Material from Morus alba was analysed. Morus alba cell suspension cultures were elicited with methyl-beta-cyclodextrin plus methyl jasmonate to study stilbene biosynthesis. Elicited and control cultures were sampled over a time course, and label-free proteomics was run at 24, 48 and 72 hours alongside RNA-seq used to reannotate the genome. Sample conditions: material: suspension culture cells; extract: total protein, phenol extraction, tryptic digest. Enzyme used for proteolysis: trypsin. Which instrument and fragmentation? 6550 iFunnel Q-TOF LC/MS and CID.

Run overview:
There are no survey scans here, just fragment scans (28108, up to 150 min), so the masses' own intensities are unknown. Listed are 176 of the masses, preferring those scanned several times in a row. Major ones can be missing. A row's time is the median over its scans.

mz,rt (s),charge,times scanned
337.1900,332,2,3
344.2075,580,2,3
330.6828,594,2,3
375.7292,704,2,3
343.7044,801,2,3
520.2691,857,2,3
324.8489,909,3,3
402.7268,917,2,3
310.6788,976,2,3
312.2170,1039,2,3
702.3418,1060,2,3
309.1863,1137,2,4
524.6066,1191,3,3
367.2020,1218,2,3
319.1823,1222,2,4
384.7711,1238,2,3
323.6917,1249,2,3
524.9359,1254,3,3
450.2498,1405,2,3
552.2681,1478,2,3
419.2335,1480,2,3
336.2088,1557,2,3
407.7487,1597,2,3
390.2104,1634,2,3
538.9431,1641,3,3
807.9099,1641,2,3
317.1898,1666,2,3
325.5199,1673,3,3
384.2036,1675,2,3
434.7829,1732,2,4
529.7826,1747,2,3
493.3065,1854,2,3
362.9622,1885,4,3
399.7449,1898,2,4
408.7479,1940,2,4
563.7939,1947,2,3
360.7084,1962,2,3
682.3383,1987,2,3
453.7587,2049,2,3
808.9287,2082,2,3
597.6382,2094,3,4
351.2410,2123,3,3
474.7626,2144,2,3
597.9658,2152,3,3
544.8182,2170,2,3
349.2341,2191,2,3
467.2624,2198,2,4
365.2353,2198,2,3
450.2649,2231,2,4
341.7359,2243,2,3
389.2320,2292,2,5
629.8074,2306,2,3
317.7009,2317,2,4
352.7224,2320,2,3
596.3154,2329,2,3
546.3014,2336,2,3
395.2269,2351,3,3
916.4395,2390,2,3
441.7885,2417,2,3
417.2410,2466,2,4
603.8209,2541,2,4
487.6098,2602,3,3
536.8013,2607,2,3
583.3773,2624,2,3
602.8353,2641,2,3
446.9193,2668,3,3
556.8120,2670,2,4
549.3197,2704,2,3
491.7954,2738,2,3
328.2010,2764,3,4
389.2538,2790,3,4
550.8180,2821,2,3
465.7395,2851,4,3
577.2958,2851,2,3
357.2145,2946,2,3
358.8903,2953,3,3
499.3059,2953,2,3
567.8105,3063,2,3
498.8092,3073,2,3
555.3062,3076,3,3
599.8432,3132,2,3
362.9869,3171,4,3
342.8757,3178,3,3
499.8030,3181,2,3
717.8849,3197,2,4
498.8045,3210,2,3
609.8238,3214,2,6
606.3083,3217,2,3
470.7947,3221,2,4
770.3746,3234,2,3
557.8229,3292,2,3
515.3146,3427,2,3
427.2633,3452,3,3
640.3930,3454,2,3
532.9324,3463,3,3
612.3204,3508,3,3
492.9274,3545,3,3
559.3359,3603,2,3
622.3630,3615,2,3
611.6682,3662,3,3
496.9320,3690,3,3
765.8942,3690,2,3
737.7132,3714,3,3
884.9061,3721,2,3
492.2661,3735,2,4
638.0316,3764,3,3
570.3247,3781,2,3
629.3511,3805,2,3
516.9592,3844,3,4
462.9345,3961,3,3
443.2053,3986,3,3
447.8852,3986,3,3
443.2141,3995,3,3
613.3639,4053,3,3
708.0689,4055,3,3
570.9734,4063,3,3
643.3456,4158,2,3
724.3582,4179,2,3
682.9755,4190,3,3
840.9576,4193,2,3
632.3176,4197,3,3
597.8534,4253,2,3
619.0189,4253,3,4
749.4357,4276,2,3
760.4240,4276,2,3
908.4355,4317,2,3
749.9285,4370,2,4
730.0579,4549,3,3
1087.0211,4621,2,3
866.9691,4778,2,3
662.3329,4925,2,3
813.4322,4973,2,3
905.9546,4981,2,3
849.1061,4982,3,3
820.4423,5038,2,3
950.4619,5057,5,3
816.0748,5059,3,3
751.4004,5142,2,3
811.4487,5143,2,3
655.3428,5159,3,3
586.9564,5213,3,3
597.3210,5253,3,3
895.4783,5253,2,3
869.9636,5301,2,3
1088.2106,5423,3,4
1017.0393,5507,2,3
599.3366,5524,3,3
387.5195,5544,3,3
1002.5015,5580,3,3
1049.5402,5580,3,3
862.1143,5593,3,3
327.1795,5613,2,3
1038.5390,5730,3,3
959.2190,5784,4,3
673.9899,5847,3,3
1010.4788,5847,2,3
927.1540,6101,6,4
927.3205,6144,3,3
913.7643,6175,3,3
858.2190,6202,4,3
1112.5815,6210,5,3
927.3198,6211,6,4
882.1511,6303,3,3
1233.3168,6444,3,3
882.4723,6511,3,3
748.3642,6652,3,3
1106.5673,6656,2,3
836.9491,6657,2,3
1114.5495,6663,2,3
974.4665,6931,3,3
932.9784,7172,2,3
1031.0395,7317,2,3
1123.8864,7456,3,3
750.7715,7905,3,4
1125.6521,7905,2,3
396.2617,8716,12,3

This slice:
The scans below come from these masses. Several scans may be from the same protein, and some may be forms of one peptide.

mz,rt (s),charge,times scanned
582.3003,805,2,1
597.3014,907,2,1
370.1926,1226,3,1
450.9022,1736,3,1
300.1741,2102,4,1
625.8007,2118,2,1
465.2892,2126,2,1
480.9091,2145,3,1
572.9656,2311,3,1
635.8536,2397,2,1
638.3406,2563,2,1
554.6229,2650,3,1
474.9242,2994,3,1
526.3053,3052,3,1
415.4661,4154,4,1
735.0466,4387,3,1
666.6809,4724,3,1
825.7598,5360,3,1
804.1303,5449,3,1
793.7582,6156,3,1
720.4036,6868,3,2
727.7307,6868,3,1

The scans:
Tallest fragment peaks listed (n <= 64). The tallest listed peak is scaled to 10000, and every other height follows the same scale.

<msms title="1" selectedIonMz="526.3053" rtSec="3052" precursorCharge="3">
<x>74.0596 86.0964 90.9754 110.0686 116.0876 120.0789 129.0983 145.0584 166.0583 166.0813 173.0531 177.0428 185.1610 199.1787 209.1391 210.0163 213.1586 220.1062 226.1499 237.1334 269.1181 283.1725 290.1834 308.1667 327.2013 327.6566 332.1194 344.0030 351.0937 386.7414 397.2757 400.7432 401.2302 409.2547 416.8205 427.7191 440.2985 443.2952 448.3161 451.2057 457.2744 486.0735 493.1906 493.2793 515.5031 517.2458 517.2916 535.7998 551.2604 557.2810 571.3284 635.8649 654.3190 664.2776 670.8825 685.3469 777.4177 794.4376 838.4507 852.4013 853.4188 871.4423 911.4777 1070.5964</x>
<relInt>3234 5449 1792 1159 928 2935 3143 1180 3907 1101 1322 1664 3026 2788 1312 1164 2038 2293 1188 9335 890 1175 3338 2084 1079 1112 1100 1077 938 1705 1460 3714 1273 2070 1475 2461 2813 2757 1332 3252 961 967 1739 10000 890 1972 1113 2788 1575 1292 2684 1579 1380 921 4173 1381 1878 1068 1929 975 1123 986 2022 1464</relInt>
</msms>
Fragment annotation:
ion	m/z
imm(L/I)	86.0964
imm(H)	110.0686
imm(F)	120.0789
a2	209.1391
b2	237.1334
b3	308.1667
b8^2	400.7432
b9^2	457.2744
y13^3	493.2793
y9^2	535.7998
y4	551.2604
b11^2	571.3284
b12-18^2	635.8649
y12^2	670.8825
y6	777.4177
y9	1070.5964
Best match: VHAAKPPVILDFNR
Match probability: 90%
Protein: Pre-mRNA-splicing factor SPF27-like protein (L484_017406, W9RFJ2, Morus notabilis)

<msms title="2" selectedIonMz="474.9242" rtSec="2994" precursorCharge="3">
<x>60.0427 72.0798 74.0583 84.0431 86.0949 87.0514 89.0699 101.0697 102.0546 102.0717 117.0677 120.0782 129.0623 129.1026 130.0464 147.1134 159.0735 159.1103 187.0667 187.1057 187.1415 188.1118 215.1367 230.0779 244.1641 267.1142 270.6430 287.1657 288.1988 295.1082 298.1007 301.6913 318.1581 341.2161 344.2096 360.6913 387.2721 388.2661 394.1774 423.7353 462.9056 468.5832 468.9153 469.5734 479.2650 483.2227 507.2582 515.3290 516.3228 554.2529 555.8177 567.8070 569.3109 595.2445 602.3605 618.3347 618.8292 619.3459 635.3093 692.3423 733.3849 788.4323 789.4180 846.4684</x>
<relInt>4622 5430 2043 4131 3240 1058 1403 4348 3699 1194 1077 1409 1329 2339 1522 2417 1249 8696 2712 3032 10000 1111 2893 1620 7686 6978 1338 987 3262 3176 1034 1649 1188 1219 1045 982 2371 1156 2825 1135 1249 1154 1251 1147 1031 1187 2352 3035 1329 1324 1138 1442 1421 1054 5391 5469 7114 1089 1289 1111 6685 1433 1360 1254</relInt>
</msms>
Fragment annotation:
ion	m/z
imm(V)	72.0798
imm(E-18)	84.0431
imm(L/I)	86.0949
imm(Q)	101.0697
imm(E)	102.0546
a2	267.1142
y2	288.1988
b2	295.1082
int(VIQ)	341.2161
y3	387.2721
b3	394.1774
precursor-18^3	468.9153
a4	479.2650
b4	507.2582
y5	515.3290
y11-18^2	555.8177
y6	602.3605
b6	692.3423
y8	788.4323
Best match: YMVIQGESGAVIR
Match probability: 90%
Protein: Profilin (L484_006986, W9SH04, Morus notabilis)

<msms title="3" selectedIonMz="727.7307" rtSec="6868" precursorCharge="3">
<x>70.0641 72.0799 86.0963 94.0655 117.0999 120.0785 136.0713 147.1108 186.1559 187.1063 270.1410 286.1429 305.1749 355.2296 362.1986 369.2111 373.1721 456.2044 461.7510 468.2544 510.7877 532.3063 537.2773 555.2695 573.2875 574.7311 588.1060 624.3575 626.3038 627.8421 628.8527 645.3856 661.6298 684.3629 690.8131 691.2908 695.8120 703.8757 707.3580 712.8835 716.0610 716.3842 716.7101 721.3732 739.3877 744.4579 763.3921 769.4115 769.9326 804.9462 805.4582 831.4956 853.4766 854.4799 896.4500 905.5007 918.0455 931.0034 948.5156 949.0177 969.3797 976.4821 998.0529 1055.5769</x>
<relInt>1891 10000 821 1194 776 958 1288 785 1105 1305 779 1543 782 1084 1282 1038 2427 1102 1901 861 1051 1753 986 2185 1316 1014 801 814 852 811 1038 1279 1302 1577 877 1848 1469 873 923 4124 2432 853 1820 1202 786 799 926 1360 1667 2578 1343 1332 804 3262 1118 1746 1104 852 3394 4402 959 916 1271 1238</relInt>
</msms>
Fragment annotation: none
Best match: not identified

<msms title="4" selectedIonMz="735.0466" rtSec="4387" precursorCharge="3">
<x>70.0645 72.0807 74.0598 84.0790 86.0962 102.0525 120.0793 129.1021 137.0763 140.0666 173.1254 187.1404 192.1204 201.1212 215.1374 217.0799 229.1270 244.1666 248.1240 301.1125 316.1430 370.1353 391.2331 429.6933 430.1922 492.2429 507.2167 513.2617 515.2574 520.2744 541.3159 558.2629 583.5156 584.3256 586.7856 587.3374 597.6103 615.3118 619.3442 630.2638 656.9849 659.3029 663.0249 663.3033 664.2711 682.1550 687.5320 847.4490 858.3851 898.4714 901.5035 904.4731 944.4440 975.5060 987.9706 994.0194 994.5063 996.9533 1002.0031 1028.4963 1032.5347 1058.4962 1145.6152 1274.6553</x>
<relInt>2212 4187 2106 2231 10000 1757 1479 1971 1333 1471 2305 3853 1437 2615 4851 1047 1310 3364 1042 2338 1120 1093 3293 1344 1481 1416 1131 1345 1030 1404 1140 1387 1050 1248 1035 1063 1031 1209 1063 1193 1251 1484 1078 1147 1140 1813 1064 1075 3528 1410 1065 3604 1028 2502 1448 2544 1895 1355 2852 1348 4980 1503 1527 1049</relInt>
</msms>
Fragment annotation:
ion	m/z
imm(P)	70.0645
imm(V)	72.0807
y1^2	74.0598
imm(K-17)	84.0790
imm(L/I)	86.0962
imm(F)	120.0793
y1-18	129.1021
a2	173.1254
b2	201.1212
int(ES)	217.0799
y2	244.1666
int(GAGD)	301.1125
y3	391.2331
b6	513.2617
y4	520.2744
y5	619.3442
y7	847.4490
y8	904.4731
y9	975.5060
y20^2	1002.0031
y10	1032.5347
b11	1058.4962
y11	1145.6152
y12	1274.6553
Best match: VTPAGSTESVEIGAGDLVEFPK
Match probability: 99%
Protein: (S)-ureidoglycine aminohydrolase cupin domain-containing protein (L484_025166, W9RZP3, Morus notabilis)

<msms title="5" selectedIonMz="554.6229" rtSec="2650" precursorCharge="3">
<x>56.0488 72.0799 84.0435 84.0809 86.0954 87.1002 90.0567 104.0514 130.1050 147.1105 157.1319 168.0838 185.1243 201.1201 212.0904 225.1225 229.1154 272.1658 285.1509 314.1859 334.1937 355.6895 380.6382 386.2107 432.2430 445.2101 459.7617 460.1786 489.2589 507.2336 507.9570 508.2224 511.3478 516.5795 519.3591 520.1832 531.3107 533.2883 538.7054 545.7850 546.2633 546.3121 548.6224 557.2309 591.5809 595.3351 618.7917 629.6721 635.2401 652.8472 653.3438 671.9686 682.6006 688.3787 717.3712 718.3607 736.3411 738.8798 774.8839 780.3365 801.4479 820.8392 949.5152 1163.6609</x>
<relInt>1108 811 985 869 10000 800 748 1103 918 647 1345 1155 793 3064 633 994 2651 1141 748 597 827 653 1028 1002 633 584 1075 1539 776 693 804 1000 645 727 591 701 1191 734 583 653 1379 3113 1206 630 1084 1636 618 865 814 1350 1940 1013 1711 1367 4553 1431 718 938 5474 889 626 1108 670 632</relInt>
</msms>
Fragment annotation:
ion	m/z
imm(E-18)	84.0435
imm(K-17)	84.0809
imm(L/I)	86.0954
imm(L/I)+i	87.1002
a2	201.1201
b2	229.1154
y3	386.2107
y9^2	531.3107
precursor-18^3	548.6224
y10^2	595.3351
y11^2	652.8472
y11^2+i	653.3438
y6	688.3787
y12^2	717.3712
y13^2	774.8839
y7	801.4479
Best match: IDEDQIFISSKPNR
Match probability: 99%
Protein: Maternal effect embryo arrest 59 (L484_009299, W9QYM1, Morus notabilis)

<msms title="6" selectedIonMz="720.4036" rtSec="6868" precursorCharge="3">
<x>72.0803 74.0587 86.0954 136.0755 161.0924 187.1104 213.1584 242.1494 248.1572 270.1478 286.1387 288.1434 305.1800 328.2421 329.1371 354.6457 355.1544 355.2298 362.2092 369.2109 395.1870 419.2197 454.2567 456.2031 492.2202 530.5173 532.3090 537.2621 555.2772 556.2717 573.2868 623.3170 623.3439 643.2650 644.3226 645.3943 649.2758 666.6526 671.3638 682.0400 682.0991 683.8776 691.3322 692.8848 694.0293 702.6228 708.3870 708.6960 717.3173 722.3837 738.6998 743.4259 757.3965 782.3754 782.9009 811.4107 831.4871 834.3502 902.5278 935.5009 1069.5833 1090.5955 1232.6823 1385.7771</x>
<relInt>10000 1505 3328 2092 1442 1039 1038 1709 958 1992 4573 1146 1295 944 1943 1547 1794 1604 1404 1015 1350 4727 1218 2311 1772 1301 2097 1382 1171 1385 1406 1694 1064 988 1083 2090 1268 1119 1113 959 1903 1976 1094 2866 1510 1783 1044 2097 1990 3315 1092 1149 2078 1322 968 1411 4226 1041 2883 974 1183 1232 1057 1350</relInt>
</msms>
Fragment annotation:
ion	m/z
imm(V)	72.0803
y1^2	74.0587
imm(L/I)	86.0954
int(VI)	213.1584
int(ALG)	242.1494
y2	248.1572
b3	286.1387
y3	305.1800
b4-18	355.1544
int(ALGI)	355.2298
y4	362.2092
y5	419.2197
b5-18	456.2031
y6	532.3090
b6-18	555.2772
b6	573.2868
b7	644.3226
y7	645.3943
y16-18^2	692.8848
b8	757.3965
y9	831.4871
y10	902.5278
b12	1069.5833
y12	1090.5955
y14	1232.6823
y16-17	1385.7771
Best match: ADVSTVALGIAASTASVILGGGTK
Match probability: 99%
Protein: ATP-dependent Clp protease proteolytic subunit (L484_025970, W9RI69, Morus notabilis)

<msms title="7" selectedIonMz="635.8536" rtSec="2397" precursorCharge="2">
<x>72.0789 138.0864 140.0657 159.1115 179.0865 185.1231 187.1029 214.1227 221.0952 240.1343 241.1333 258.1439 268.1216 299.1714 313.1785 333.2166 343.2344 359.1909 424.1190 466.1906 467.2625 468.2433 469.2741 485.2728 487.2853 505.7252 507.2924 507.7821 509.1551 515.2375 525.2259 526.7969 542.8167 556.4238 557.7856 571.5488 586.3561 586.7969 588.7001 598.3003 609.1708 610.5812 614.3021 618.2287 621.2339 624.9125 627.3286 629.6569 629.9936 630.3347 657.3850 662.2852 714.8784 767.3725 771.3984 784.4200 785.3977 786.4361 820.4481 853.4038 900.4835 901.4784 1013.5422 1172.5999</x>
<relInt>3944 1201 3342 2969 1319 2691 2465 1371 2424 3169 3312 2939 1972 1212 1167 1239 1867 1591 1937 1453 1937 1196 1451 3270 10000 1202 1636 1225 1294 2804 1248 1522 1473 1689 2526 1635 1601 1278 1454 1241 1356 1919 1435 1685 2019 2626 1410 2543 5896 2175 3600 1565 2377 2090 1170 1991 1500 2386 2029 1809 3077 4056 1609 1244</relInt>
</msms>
Fragment annotation:
ion	m/z
imm(V)	72.0789
a2	159.1115
b3-18	240.1343
b3	258.1439
int(ALN)	299.1714
y3	333.2166
b5-18	467.2625
b5-17	468.2433
y5-18	469.2741
b5	485.2728
y5	487.2853
y10^2	507.2924
y6	586.3561
precursor-17^2	627.3286
y7	657.3850
b8	784.4200
y8	786.4361
y9	900.4835
Best match: VSALNEAVPGSVK
Match probability: 99%
Protein: PITH domain-containing protein (L484_019527, W9RE41, Morus notabilis)

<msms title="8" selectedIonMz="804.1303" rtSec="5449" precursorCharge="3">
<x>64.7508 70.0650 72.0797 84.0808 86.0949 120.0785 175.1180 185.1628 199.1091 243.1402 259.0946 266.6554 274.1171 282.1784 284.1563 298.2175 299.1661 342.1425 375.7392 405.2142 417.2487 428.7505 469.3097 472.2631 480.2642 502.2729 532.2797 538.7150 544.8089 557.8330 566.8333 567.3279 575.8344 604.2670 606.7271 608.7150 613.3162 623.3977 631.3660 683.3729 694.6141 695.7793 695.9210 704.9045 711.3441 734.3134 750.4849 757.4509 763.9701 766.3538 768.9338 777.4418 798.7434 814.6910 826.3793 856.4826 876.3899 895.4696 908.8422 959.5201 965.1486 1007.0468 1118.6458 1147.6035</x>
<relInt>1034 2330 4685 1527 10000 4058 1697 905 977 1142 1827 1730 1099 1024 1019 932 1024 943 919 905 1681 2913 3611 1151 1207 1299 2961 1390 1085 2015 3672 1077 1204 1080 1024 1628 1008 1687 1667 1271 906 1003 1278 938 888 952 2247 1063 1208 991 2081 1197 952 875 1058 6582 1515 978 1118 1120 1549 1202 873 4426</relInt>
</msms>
Fragment annotation:
ion	m/z
imm(P)	70.0650
imm(K-17)	84.0808
imm(L/I)	86.0949
imm(F)	120.0785
y1	175.1180
int(LPA)	282.1784
b7^2	375.7392
y3	417.2487
y7^2	428.7505
b4	469.3097
y8^2	502.2729
b11-18^2	566.8333
b11-17^2	567.3279
b11^2	575.8344
y5	631.3660
b7	750.4849
b15-18^2	768.9338
y7	856.4826
b21^2	1118.6458
y10	1147.6035
Best match: KLNLPALPTTTIGSFPQTLELR
Match probability: 90%
Protein: 5-methyltetrahydropteroyltriglutamate--homocysteine S-methyltransferase (L484_009365, W9R640, Morus notabilis)

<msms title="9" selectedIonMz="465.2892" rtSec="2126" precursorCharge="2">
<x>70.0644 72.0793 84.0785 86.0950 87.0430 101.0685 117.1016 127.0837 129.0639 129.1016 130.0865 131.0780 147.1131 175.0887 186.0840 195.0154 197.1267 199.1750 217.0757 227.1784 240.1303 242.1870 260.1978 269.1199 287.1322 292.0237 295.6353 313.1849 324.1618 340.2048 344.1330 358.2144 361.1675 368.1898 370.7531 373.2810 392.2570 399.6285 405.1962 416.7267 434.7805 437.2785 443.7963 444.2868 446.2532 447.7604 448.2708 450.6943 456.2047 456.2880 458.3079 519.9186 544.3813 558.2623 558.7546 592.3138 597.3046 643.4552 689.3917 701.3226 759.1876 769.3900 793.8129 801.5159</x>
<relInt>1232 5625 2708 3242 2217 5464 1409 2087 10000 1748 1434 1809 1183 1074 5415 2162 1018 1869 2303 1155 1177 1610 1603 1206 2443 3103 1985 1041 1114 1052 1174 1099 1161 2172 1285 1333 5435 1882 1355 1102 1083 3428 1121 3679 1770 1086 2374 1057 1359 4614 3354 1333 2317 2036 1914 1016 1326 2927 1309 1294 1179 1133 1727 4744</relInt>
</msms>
Fragment annotation:
ion	m/z
imm(V)	72.0793
imm(L/I)	86.0950
b2	129.0639
y1-18	129.1016
y1-17	130.0865
y1	147.1131
b3	186.0840
y2-18	242.1870
y2	260.1978
b4-18	269.1199
b4	287.1322
b5-18	368.1898
y3	373.2810
y7-18^2	392.2570
precursor-18^2	456.2880
y4	544.3813
y5	643.4552
y7	801.5159
Best match: GAGTVK[Carbamyl]LLK
Match probability: 90%
Protein: Ran-binding protein 1-b-like protein (L484_007590, W9RUR3, Morus notabilis)

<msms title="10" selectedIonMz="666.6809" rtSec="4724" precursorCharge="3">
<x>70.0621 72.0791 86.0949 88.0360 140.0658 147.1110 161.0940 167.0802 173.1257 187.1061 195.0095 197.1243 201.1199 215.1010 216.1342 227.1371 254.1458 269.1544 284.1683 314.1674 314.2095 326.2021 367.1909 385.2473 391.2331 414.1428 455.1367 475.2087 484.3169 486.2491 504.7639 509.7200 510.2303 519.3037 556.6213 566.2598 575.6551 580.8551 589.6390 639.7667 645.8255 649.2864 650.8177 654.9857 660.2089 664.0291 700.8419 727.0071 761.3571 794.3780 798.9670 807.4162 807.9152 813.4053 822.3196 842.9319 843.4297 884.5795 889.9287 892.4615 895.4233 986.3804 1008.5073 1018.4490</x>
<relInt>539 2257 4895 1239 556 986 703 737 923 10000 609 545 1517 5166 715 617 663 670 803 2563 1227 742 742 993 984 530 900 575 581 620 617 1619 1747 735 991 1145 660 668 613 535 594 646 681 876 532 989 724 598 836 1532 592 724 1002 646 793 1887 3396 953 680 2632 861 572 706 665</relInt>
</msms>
Fragment annotation:
ion	m/z
imm(V)	72.0791
imm(L/I)	86.0949
y1	147.1110
a2	187.1061
b2	215.1010
y2	284.1683
b3	314.1674
b4-18	367.1909
b5	486.2491
y9^2	504.7639
y5-17	566.2598
y11^2	650.8177
y7	794.3780
y14^2	807.4162
y14^2+i	807.9152
y15^2	842.9319
y15^2+i	843.4297
y16^2	892.4615
y8	895.4233
y9	1008.5073
Best match: DVVATIVYEITPNPSDHK
Match probability: 99%
Protein: PITH domain-containing protein (L484_019527, W9RE41, Morus notabilis)

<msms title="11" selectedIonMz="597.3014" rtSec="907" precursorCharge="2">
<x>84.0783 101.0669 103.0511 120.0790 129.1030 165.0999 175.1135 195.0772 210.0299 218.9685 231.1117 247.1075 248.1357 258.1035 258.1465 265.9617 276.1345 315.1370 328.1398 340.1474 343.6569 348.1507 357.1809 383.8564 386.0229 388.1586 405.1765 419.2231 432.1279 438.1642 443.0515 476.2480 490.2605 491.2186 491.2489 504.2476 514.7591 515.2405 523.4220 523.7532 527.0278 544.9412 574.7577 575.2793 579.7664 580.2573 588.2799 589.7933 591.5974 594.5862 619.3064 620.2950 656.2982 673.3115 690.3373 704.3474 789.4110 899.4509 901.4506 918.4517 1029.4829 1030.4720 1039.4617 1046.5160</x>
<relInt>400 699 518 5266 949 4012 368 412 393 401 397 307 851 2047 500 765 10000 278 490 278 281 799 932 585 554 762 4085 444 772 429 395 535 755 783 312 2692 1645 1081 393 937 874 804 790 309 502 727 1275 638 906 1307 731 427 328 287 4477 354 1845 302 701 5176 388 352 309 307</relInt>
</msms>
Fragment annotation:
ion	m/z
imm(F)	120.0790
y1-18	129.1030
a2	248.1357
y2-17	258.1465
b2	276.1345
b3	405.1765
a4	476.2480
y4	490.2605
b4	504.2476
y9-18^2	514.7591
y9-17^2	515.2405
y9^2	523.7532
b5	575.2793
precursor-18^2	588.2799
y5	619.3064
y6-17	673.3115
y6	690.3373
y7	789.4110
y8	918.4517
b9-18	1029.4829
y9	1046.5160
Best match: FQEVAESQQK
Match probability: 90%
Protein: Ran-binding protein 1-b-like protein (L484_007590, W9RUR3, Morus notabilis)

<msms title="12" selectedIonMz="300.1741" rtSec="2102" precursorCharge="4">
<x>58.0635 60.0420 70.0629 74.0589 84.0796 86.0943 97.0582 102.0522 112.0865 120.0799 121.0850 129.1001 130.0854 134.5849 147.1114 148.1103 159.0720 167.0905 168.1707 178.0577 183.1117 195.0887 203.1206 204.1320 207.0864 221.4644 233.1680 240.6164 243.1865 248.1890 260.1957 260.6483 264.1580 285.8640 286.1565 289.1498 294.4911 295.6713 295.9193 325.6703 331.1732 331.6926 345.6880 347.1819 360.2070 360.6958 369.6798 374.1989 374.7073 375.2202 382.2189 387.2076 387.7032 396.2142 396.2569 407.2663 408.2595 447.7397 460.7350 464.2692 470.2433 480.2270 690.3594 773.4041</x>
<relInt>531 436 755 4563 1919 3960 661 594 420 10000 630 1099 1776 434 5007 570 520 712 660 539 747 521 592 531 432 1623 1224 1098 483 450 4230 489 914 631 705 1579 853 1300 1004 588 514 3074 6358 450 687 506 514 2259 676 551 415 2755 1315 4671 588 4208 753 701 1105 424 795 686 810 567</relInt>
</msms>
Fragment annotation:
ion	m/z
imm(P)	70.0629
y1^2	74.0589
imm(K-17)	84.0796
imm(L/I)	86.0943
imm(R-17)	112.0865
imm(F)	120.0799
imm(F)+i	121.0850
y1-18	129.1001
y1-17	130.0854
y1	147.1114
a2	167.0905
b2	195.0887
b4^2	240.6164
y2	260.1957
b5^2	289.1498
precursor-18^4	295.6713
precursor-17^4	295.9193
b6^2	345.6880
b7-18^2	387.2076
b7-17^2	387.7032
b7^2	396.2142
y3	407.2663
b8-18^2	460.7350
b4	480.2270
b6	690.3594
b7-18	773.4041
Best match: GHERPLTFLK
Match probability: 99%
Protein: Eukaryotic translation initiation factor 3 subunit I (L484_004610, W9SJS4, Morus notabilis)

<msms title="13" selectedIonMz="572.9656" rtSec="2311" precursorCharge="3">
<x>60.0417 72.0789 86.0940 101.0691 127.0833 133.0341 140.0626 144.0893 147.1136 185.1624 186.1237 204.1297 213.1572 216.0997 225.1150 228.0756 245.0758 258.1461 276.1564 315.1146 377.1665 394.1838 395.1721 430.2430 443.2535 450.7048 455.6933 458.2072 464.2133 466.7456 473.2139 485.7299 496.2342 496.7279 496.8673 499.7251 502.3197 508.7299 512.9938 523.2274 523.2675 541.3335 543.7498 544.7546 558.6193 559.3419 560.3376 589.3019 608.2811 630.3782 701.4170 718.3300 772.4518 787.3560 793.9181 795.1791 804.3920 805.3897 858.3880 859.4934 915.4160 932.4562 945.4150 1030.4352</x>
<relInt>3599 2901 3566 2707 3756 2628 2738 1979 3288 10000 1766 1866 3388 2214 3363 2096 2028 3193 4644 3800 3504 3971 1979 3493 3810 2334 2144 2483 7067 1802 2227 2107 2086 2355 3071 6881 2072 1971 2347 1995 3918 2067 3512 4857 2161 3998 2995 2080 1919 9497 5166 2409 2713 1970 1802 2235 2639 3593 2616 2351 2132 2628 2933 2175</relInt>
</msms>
Fragment annotation:
ion	m/z
imm(L/I)	86.0940
y1	147.1136
y2-18	258.1461
y2	276.1564
b6^2	394.1838
y9^2	430.2430
b8-18^2	464.2133
b8^2	473.2139
b9-18^2	499.7251
y4	502.3197
b9^2	508.7299
y11^2	523.2675
y5-18	541.3335
y5	559.3419
b12^2	608.2811
y6	630.3782
y7	701.4170
y8	772.4518
b6	787.3560
b7	858.3880
y9	859.4934
b8	945.4150
Best match: K[Carbamyl]EENKDASAAAGLLEK
Match probability: 45%
Competing matches: KEENK[Carbamyl]DASAAAGLLEK (25%); [Carbamyl]-KEENKDASAAAGLLEK (15%)
Protein: Ran-binding protein 1-b-like protein (L484_007590, W9RUR3, Morus notabilis)

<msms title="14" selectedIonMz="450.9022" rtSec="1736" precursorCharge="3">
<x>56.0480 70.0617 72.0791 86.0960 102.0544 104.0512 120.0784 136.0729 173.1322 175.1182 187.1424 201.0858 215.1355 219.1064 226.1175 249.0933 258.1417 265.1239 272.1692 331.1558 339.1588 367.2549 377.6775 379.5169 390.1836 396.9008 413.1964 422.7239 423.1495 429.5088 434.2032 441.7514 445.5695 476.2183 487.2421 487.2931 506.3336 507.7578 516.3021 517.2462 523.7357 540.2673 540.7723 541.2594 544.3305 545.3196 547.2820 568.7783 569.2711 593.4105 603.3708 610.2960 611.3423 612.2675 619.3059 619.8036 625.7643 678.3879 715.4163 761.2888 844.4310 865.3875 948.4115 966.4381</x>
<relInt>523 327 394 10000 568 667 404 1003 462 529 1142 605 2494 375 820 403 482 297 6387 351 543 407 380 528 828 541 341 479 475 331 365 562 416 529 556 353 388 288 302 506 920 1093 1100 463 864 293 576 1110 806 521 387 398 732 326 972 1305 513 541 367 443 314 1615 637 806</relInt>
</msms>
Fragment annotation:
ion	m/z
imm(P)	70.0617
imm(L/I)	86.0960
imm(E)	102.0544
imm(Y)	136.0729
y1	175.1182
a2	187.1424
b2	215.1355
y2	272.1692
int(SKD)	331.1558
y7^2	422.7239
y8^2	487.2421
b9^2	540.2673
b9^2+i	540.7723
y9^2	568.7783
y10-18^2	610.2960
y10^2	619.3059
y10^2+i	619.8036
y6	715.4163
y7	844.4310
Best match: ITYEEISKDPR
Match probability: 99%
Protein: ATP-dependent Clp protease proteolytic subunit (L484_025970, W9RI69, Morus notabilis)

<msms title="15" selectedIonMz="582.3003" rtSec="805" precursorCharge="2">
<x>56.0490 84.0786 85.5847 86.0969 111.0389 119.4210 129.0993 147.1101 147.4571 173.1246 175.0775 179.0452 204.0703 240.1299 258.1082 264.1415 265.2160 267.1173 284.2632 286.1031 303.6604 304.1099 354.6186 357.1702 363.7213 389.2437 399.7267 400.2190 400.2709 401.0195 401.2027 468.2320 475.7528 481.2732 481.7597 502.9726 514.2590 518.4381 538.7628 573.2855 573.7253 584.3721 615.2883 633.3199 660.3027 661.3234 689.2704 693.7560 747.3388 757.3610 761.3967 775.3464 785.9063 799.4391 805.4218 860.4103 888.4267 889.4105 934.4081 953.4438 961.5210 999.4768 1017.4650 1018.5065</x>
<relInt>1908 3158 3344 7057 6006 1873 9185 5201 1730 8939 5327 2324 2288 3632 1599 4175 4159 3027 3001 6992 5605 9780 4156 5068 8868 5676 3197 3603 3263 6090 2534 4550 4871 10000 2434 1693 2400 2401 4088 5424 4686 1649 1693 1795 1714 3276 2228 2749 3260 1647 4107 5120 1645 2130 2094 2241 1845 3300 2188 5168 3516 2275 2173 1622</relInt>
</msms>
Fragment annotation:
ion	m/z
imm(L/I)	86.0969
y1	147.1101
b3-18	286.1031
b3	304.1099
y3	389.2437
y8^2	481.2732
b5-17	514.2590
precursor-18^2	573.2855
y5-18	615.2883
y5	633.3199
y6	761.3967
b7	775.3464
b8	888.4267
y8	961.5210
b9-18	999.4768
b9	1017.4650
Best match: SDTVKEDIEK
Match probability: 90%
Protein: Ran-binding protein 1-b-like protein (L484_007590, W9RUR3, Morus notabilis)

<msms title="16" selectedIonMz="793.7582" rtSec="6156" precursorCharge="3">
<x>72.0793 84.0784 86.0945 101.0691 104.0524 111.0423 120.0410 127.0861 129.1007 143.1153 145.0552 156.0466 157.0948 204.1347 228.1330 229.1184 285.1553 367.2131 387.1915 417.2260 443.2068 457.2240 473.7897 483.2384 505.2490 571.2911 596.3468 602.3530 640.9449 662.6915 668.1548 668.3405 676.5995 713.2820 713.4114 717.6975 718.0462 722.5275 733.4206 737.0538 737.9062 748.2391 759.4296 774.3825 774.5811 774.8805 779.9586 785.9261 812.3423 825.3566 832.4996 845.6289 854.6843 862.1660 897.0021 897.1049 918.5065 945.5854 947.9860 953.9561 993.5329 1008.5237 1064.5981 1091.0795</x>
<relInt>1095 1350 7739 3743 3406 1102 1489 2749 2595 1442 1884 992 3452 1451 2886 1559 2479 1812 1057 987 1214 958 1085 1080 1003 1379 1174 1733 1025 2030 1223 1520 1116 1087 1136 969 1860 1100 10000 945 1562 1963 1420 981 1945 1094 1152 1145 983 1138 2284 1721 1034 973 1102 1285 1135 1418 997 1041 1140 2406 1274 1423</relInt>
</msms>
Fragment annotation:
ion	m/z
imm(V)	72.0793
imm(L/I)	86.0945
imm(Q)	101.0691
imm(M)	104.0524
a2	129.1007
b2	157.0948
b3	285.1553
y7^2	367.2131
y11^2	602.3530
y7	733.4206
y14^2	759.4296
b14^2	774.3825
b14^2+i	774.8805
y8	832.4996
y9	945.5854
Best match: GVQMEGLFWGASK[Carbamyl]LVPVGYGIK
Match probability: 30%
Competing matches: something else (70%)
Protein: Elongation factor 1-delta (L484_005497, W9RY62, Morus notabilis), if the peptide is right

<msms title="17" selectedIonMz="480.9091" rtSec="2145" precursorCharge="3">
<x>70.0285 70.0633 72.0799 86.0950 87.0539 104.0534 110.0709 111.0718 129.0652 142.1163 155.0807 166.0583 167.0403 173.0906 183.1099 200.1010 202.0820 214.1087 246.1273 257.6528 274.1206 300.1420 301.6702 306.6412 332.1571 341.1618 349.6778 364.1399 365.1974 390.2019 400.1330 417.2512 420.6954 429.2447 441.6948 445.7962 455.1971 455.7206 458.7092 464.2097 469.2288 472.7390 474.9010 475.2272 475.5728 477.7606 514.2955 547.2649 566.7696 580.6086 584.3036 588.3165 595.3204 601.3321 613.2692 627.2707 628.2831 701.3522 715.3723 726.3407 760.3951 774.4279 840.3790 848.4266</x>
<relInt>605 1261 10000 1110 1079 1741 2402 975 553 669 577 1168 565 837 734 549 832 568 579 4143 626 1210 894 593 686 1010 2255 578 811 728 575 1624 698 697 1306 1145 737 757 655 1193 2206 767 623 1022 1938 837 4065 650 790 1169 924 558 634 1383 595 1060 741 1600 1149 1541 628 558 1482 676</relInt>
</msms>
Fragment annotation:
ion	m/z
imm(P)	70.0633
imm(V)	72.0799
imm(L/I)	86.0950
imm(N)	87.0539
imm(M)	104.0534
imm(H)	110.0709
int(AG)	129.0652
int(NS)	202.0820
y4^2	257.6528
y6-17^2	349.6778
y3	417.2512
b8^2	420.6954
b9^2	464.2097
precursor-18^3	474.9010
precursor-17^3	475.2272
y4	514.2955
y5-17	584.3036
y5	601.3321
b6	627.2707
y6	715.3723
b7	726.3407
b8	840.3790
Best match: MMHAGVVNSPIER
Match probability: 90%
Protein: Transcription initiation factor IIA large subunit (L484_025302, W9S509, Morus notabilis)

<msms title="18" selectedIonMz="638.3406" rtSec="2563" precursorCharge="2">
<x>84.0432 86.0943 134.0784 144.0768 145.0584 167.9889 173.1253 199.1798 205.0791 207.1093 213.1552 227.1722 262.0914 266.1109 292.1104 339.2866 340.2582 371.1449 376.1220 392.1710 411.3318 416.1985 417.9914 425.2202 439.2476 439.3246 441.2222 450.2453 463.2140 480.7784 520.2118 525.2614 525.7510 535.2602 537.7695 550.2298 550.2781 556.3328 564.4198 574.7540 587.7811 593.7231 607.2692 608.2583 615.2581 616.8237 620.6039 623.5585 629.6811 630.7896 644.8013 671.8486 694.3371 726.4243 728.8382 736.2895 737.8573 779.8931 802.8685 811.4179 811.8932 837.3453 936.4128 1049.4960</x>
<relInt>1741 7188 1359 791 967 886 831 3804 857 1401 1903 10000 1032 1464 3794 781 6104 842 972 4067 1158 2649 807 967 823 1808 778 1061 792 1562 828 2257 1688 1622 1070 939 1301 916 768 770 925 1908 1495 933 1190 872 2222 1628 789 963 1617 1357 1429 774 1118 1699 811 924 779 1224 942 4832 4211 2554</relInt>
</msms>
Fragment annotation:
ion	m/z
imm(E-18)	84.0432
imm(L/I)	86.0943
int(GS)	145.0584
a2	199.1798
b2	227.1722
b3	340.2582
y3	392.1710
a4	411.3318
b4	439.3246
y4	463.2140
y10^2	525.2614
y5	550.2298
y6	607.2692
b7	726.4243
y7	736.2895
y8	837.3453
y9	936.4128
y10	1049.4960
Best match: LLIVTEGSAGC[Carbamidomethyl]R
Match probability: 99%
Protein: fructokinase (L484_002798, W9SXQ4, Morus notabilis)

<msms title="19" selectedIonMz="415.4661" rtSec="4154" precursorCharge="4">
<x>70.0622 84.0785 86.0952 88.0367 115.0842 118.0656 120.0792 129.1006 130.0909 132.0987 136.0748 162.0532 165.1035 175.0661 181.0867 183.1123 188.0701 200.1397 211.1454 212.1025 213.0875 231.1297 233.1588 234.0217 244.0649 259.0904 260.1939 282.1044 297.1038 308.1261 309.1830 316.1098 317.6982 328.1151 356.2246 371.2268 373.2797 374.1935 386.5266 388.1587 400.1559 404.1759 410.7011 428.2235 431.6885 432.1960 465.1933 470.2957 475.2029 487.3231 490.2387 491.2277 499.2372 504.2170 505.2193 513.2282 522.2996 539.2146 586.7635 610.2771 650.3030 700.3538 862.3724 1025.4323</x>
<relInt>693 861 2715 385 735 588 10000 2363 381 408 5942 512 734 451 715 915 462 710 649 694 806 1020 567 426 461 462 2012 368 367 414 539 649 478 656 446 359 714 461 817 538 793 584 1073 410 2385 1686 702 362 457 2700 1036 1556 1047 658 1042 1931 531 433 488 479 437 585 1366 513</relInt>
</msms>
Fragment annotation:
ion	m/z
imm(P)	70.0622
imm(L/I)	86.0952
imm(F)	120.0792
imm(Y)	136.0748
int(DP)	213.0875
y2	260.1939
y5-17^2	309.1830
y5^2	317.6982
int(DPD)	328.1151
y3	373.2797
b7^2	431.6885
y4-17	470.2957
y4	487.3231
b8-18^2	504.2170
b8^2	513.2282
b9^2	586.7635
b5	650.3030
b7	862.3724
b8	1025.4323
Best match: LHHFDPDYFNIKI
Match probability: 99%
Protein: Eukaryotic translation initiation factor 3 subunit I (L484_004610, W9SJS4, Morus notabilis)

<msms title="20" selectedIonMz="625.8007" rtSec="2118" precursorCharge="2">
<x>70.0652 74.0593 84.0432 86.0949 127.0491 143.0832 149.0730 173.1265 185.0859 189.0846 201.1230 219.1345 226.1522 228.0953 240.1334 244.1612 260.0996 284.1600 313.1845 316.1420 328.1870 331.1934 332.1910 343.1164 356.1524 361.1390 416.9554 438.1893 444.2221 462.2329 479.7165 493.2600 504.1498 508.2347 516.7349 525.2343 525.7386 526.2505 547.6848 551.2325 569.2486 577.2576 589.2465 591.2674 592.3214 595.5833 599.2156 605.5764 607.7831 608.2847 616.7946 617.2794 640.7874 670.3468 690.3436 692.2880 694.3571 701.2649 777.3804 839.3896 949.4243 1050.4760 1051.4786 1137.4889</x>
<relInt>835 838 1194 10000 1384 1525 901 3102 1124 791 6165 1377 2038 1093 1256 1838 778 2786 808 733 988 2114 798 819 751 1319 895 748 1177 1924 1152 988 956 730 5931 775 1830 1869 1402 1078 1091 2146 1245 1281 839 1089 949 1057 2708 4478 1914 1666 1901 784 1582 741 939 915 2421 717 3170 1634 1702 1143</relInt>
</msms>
Fragment annotation:
ion	m/z
imm(P)	70.0652
imm(T)	74.0593
imm(L/I)	86.0949
a2	173.1265
int(ST)	189.0846
b2	201.1230
y2-18	226.1522
y2	244.1612
b3-18	284.1600
y3-18	313.1845
y3	331.1934
y8-17^2	438.1893
y4-18	444.2221
y4	462.2329
y10-18^2	516.7349
y10^2	525.7386
y11^2	569.2486
y5	577.2576
precursor-18^2	616.7946
precursor-17^2	617.2794
y6	690.3436
y7	777.3804
y9	949.4243
y10	1050.4760
y10+i	1051.4786
y11	1137.4889
Best match: LSTGDSLDMSPK
Match probability: 99%
Protein: 5'-methylthioadenosine/S-adenosylhomocysteine nucleosidase 2 (L484_003229, W9R224, Morus notabilis)

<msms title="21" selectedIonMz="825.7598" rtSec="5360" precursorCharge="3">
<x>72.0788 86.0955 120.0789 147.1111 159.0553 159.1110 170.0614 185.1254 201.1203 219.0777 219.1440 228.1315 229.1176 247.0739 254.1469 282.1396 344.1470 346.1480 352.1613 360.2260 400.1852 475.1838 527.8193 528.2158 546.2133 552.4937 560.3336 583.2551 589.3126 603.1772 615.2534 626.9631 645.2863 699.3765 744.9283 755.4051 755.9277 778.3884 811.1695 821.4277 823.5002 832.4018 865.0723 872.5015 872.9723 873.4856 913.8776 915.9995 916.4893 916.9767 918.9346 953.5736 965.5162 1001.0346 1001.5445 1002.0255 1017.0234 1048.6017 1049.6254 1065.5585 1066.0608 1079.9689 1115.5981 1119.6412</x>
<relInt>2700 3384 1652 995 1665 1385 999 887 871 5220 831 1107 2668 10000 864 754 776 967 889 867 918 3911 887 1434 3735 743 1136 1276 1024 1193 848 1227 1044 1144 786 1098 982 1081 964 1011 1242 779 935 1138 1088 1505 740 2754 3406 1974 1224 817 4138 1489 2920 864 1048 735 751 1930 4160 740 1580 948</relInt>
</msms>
Fragment annotation:
ion	m/z
imm(V)	72.0788
imm(L/I)	86.0955
imm(F)	120.0789
y1	147.1111
int(VE-28)	201.1203
a2	219.0777
int(NL)	228.1315
int(VE)	229.1176
b2	247.0739
b3	346.1480
y3	360.2260
b4	475.1838
b5-18	528.2158
b5	546.2133
y10^2	560.3336
b6	645.2863
y13^2	755.4051
y16^2	915.9995
y17^2	965.5162
y18^2	1001.0346
y18^2+i	1001.5445
y9	1048.6017
y19^2	1065.5585
y19^2+i	1066.0608
y10	1119.6412
Best match: DMVEAVSFSNLYAPEHLIVNVK
Match probability: 90%
Protein: histidinol dehydrogenase (L484_025932, W9RFM1, Morus notabilis)

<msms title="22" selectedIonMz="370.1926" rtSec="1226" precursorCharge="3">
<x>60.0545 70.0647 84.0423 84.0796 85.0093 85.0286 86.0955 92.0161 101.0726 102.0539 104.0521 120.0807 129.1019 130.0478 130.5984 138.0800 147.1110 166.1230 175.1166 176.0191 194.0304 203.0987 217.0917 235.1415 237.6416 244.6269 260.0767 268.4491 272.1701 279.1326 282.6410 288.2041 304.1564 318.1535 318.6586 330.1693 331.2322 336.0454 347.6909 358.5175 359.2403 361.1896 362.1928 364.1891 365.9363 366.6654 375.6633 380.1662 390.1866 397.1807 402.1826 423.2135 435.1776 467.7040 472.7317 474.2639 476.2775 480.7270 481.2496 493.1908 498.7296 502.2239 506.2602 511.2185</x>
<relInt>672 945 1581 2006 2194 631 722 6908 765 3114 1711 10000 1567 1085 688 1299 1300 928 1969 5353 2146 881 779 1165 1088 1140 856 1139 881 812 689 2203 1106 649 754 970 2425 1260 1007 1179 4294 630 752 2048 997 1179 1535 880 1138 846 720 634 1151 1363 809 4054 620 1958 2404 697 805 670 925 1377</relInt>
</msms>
Fragment annotation:
ion	m/z
imm(K-17)	84.0796
imm(L/I)	86.0955
imm(E)	102.0539
imm(F)	120.0807
y1	175.1166
y4^2	237.6416
b4-18^2	244.6269
y2	288.2041
b5^2	318.1535
y3	359.2403
precursor-18^3	364.1891
b6-18^2	366.6654
b6^2	375.6633
b7-18^2	402.1826
y8-17^2	472.7317
y4	474.2639
y8^2	481.2496
b4	506.2602
Best match: FKTEEDAIR
Match probability: 99%
Protein: Succinate-semialdehyde dehydrogenase, mitochondrial (L484_019240, W9QR14, Morus notabilis)

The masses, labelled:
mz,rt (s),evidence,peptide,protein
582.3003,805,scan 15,SDTVKEDIEK,Ran-binding protein 1-b-like protein (W9RUR3)
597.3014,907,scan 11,FQEVAESQQK,Ran-binding protein 1-b-like protein (W9RUR3)
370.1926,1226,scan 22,FKTEEDAIR,"Succinate-semialdehyde dehydrogenase, mitochondrial (W9QR14)"
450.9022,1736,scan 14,ITYEEISKDPR,ATP-dependent Clp protease proteolytic subunit (W9RI69)
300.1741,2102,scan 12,GHERPLTFLK,Eukaryotic translation initiation factor 3 subunit I (W9SJS4)
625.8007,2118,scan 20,LSTGDSLDMSPK,5'-methylthioadenosine/S-adenosylhomocysteine nucleosidase 2 (W9R224)
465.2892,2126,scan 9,GAGTVK[Carbamyl]LLK,Ran-binding protein 1-b-like protein (W9RUR3)
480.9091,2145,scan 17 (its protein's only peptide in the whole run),MMHAGVVNSPIER,Transcription initiation factor IIA large subunit (W9S509) (rests on one peptide)
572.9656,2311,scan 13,K[Carbamyl]EENKDASAAAGLLEK (site uncertain),Ran-binding protein 1-b-like protein (W9RUR3)
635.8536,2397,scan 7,VSALNEAVPGSVK,PITH domain-containing protein (W9RE41)
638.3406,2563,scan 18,LLIVTEGSAGC[Carbamidomethyl]R,fructokinase (W9SXQ4)
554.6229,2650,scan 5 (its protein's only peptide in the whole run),IDEDQIFISSKPNR,Maternal effect embryo arrest 59 (W9QYM1) (rests on one peptide)
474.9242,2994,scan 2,YMVIQGESGAVIR,Profilin (W9SH04)
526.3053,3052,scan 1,VHAAKPPVILDFNR,Pre-mRNA-splicing factor SPF27-like protein (W9RFJ2)
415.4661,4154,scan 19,LHHFDPDYFNIKI,Eukaryotic translation initiation factor 3 subunit I (W9SJS4)
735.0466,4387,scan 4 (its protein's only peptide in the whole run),VTPAGSTESVEIGAGDLVEFPK,(S)-ureidoglycine aminohydrolase cupin domain-containing protein (W9RZP3) (rests on one peptide)
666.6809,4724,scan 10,DVVATIVYEITPNPSDHK,PITH domain-containing protein (W9RE41)
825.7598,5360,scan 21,DMVEAVSFSNLYAPEHLIVNVK,histidinol dehydrogenase (W9RFM1)
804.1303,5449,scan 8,KLNLPALPTTTIGSFPQTLELR,5-methyltetrahydropteroyltriglutamate--homocysteine S-methyltransferase (W9R640)
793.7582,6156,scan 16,GVQMEGLFWGASK[Carbamyl]LVPVGYGIK (only a guess),"Elongation factor 1-delta (W9RY62), if the peptide is right"
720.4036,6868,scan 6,ADVSTVALGIAASTASVILGGGTK,ATP-dependent Clp protease proteolytic subunit (W9RI69)
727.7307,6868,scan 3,not assigned,-

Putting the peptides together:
- Scans 6 and 14: 2 peptides of ATP-dependent Clp protease proteolytic subunit (L484_025970, W9RI69, Morus notabilis). These scans cover residues 147-170 and 270-280 of its 293 residues.
- Scans 7 and 10: 2 peptides of PITH domain-containing protein (L484_019527, W9RE41, Morus notabilis). These scans cover residues 29-41 and 174-191 of its 204 residues.
- Scans 9, 11, 13 and 15: 4 peptides of Ran-binding protein 1-b-like protein (L484_007590, W9RUR3, Morus notabilis). These scans cover residues 68-76, 151-176 and 204-213 of its 222 residues.
- Scans 12 and 19: 2 peptides of Eukaryotic translation initiation factor 3 subunit I (L484_004610, W9SJS4, Morus notabilis). These scans cover residues 111-120 and 417-429 of its 429 residues.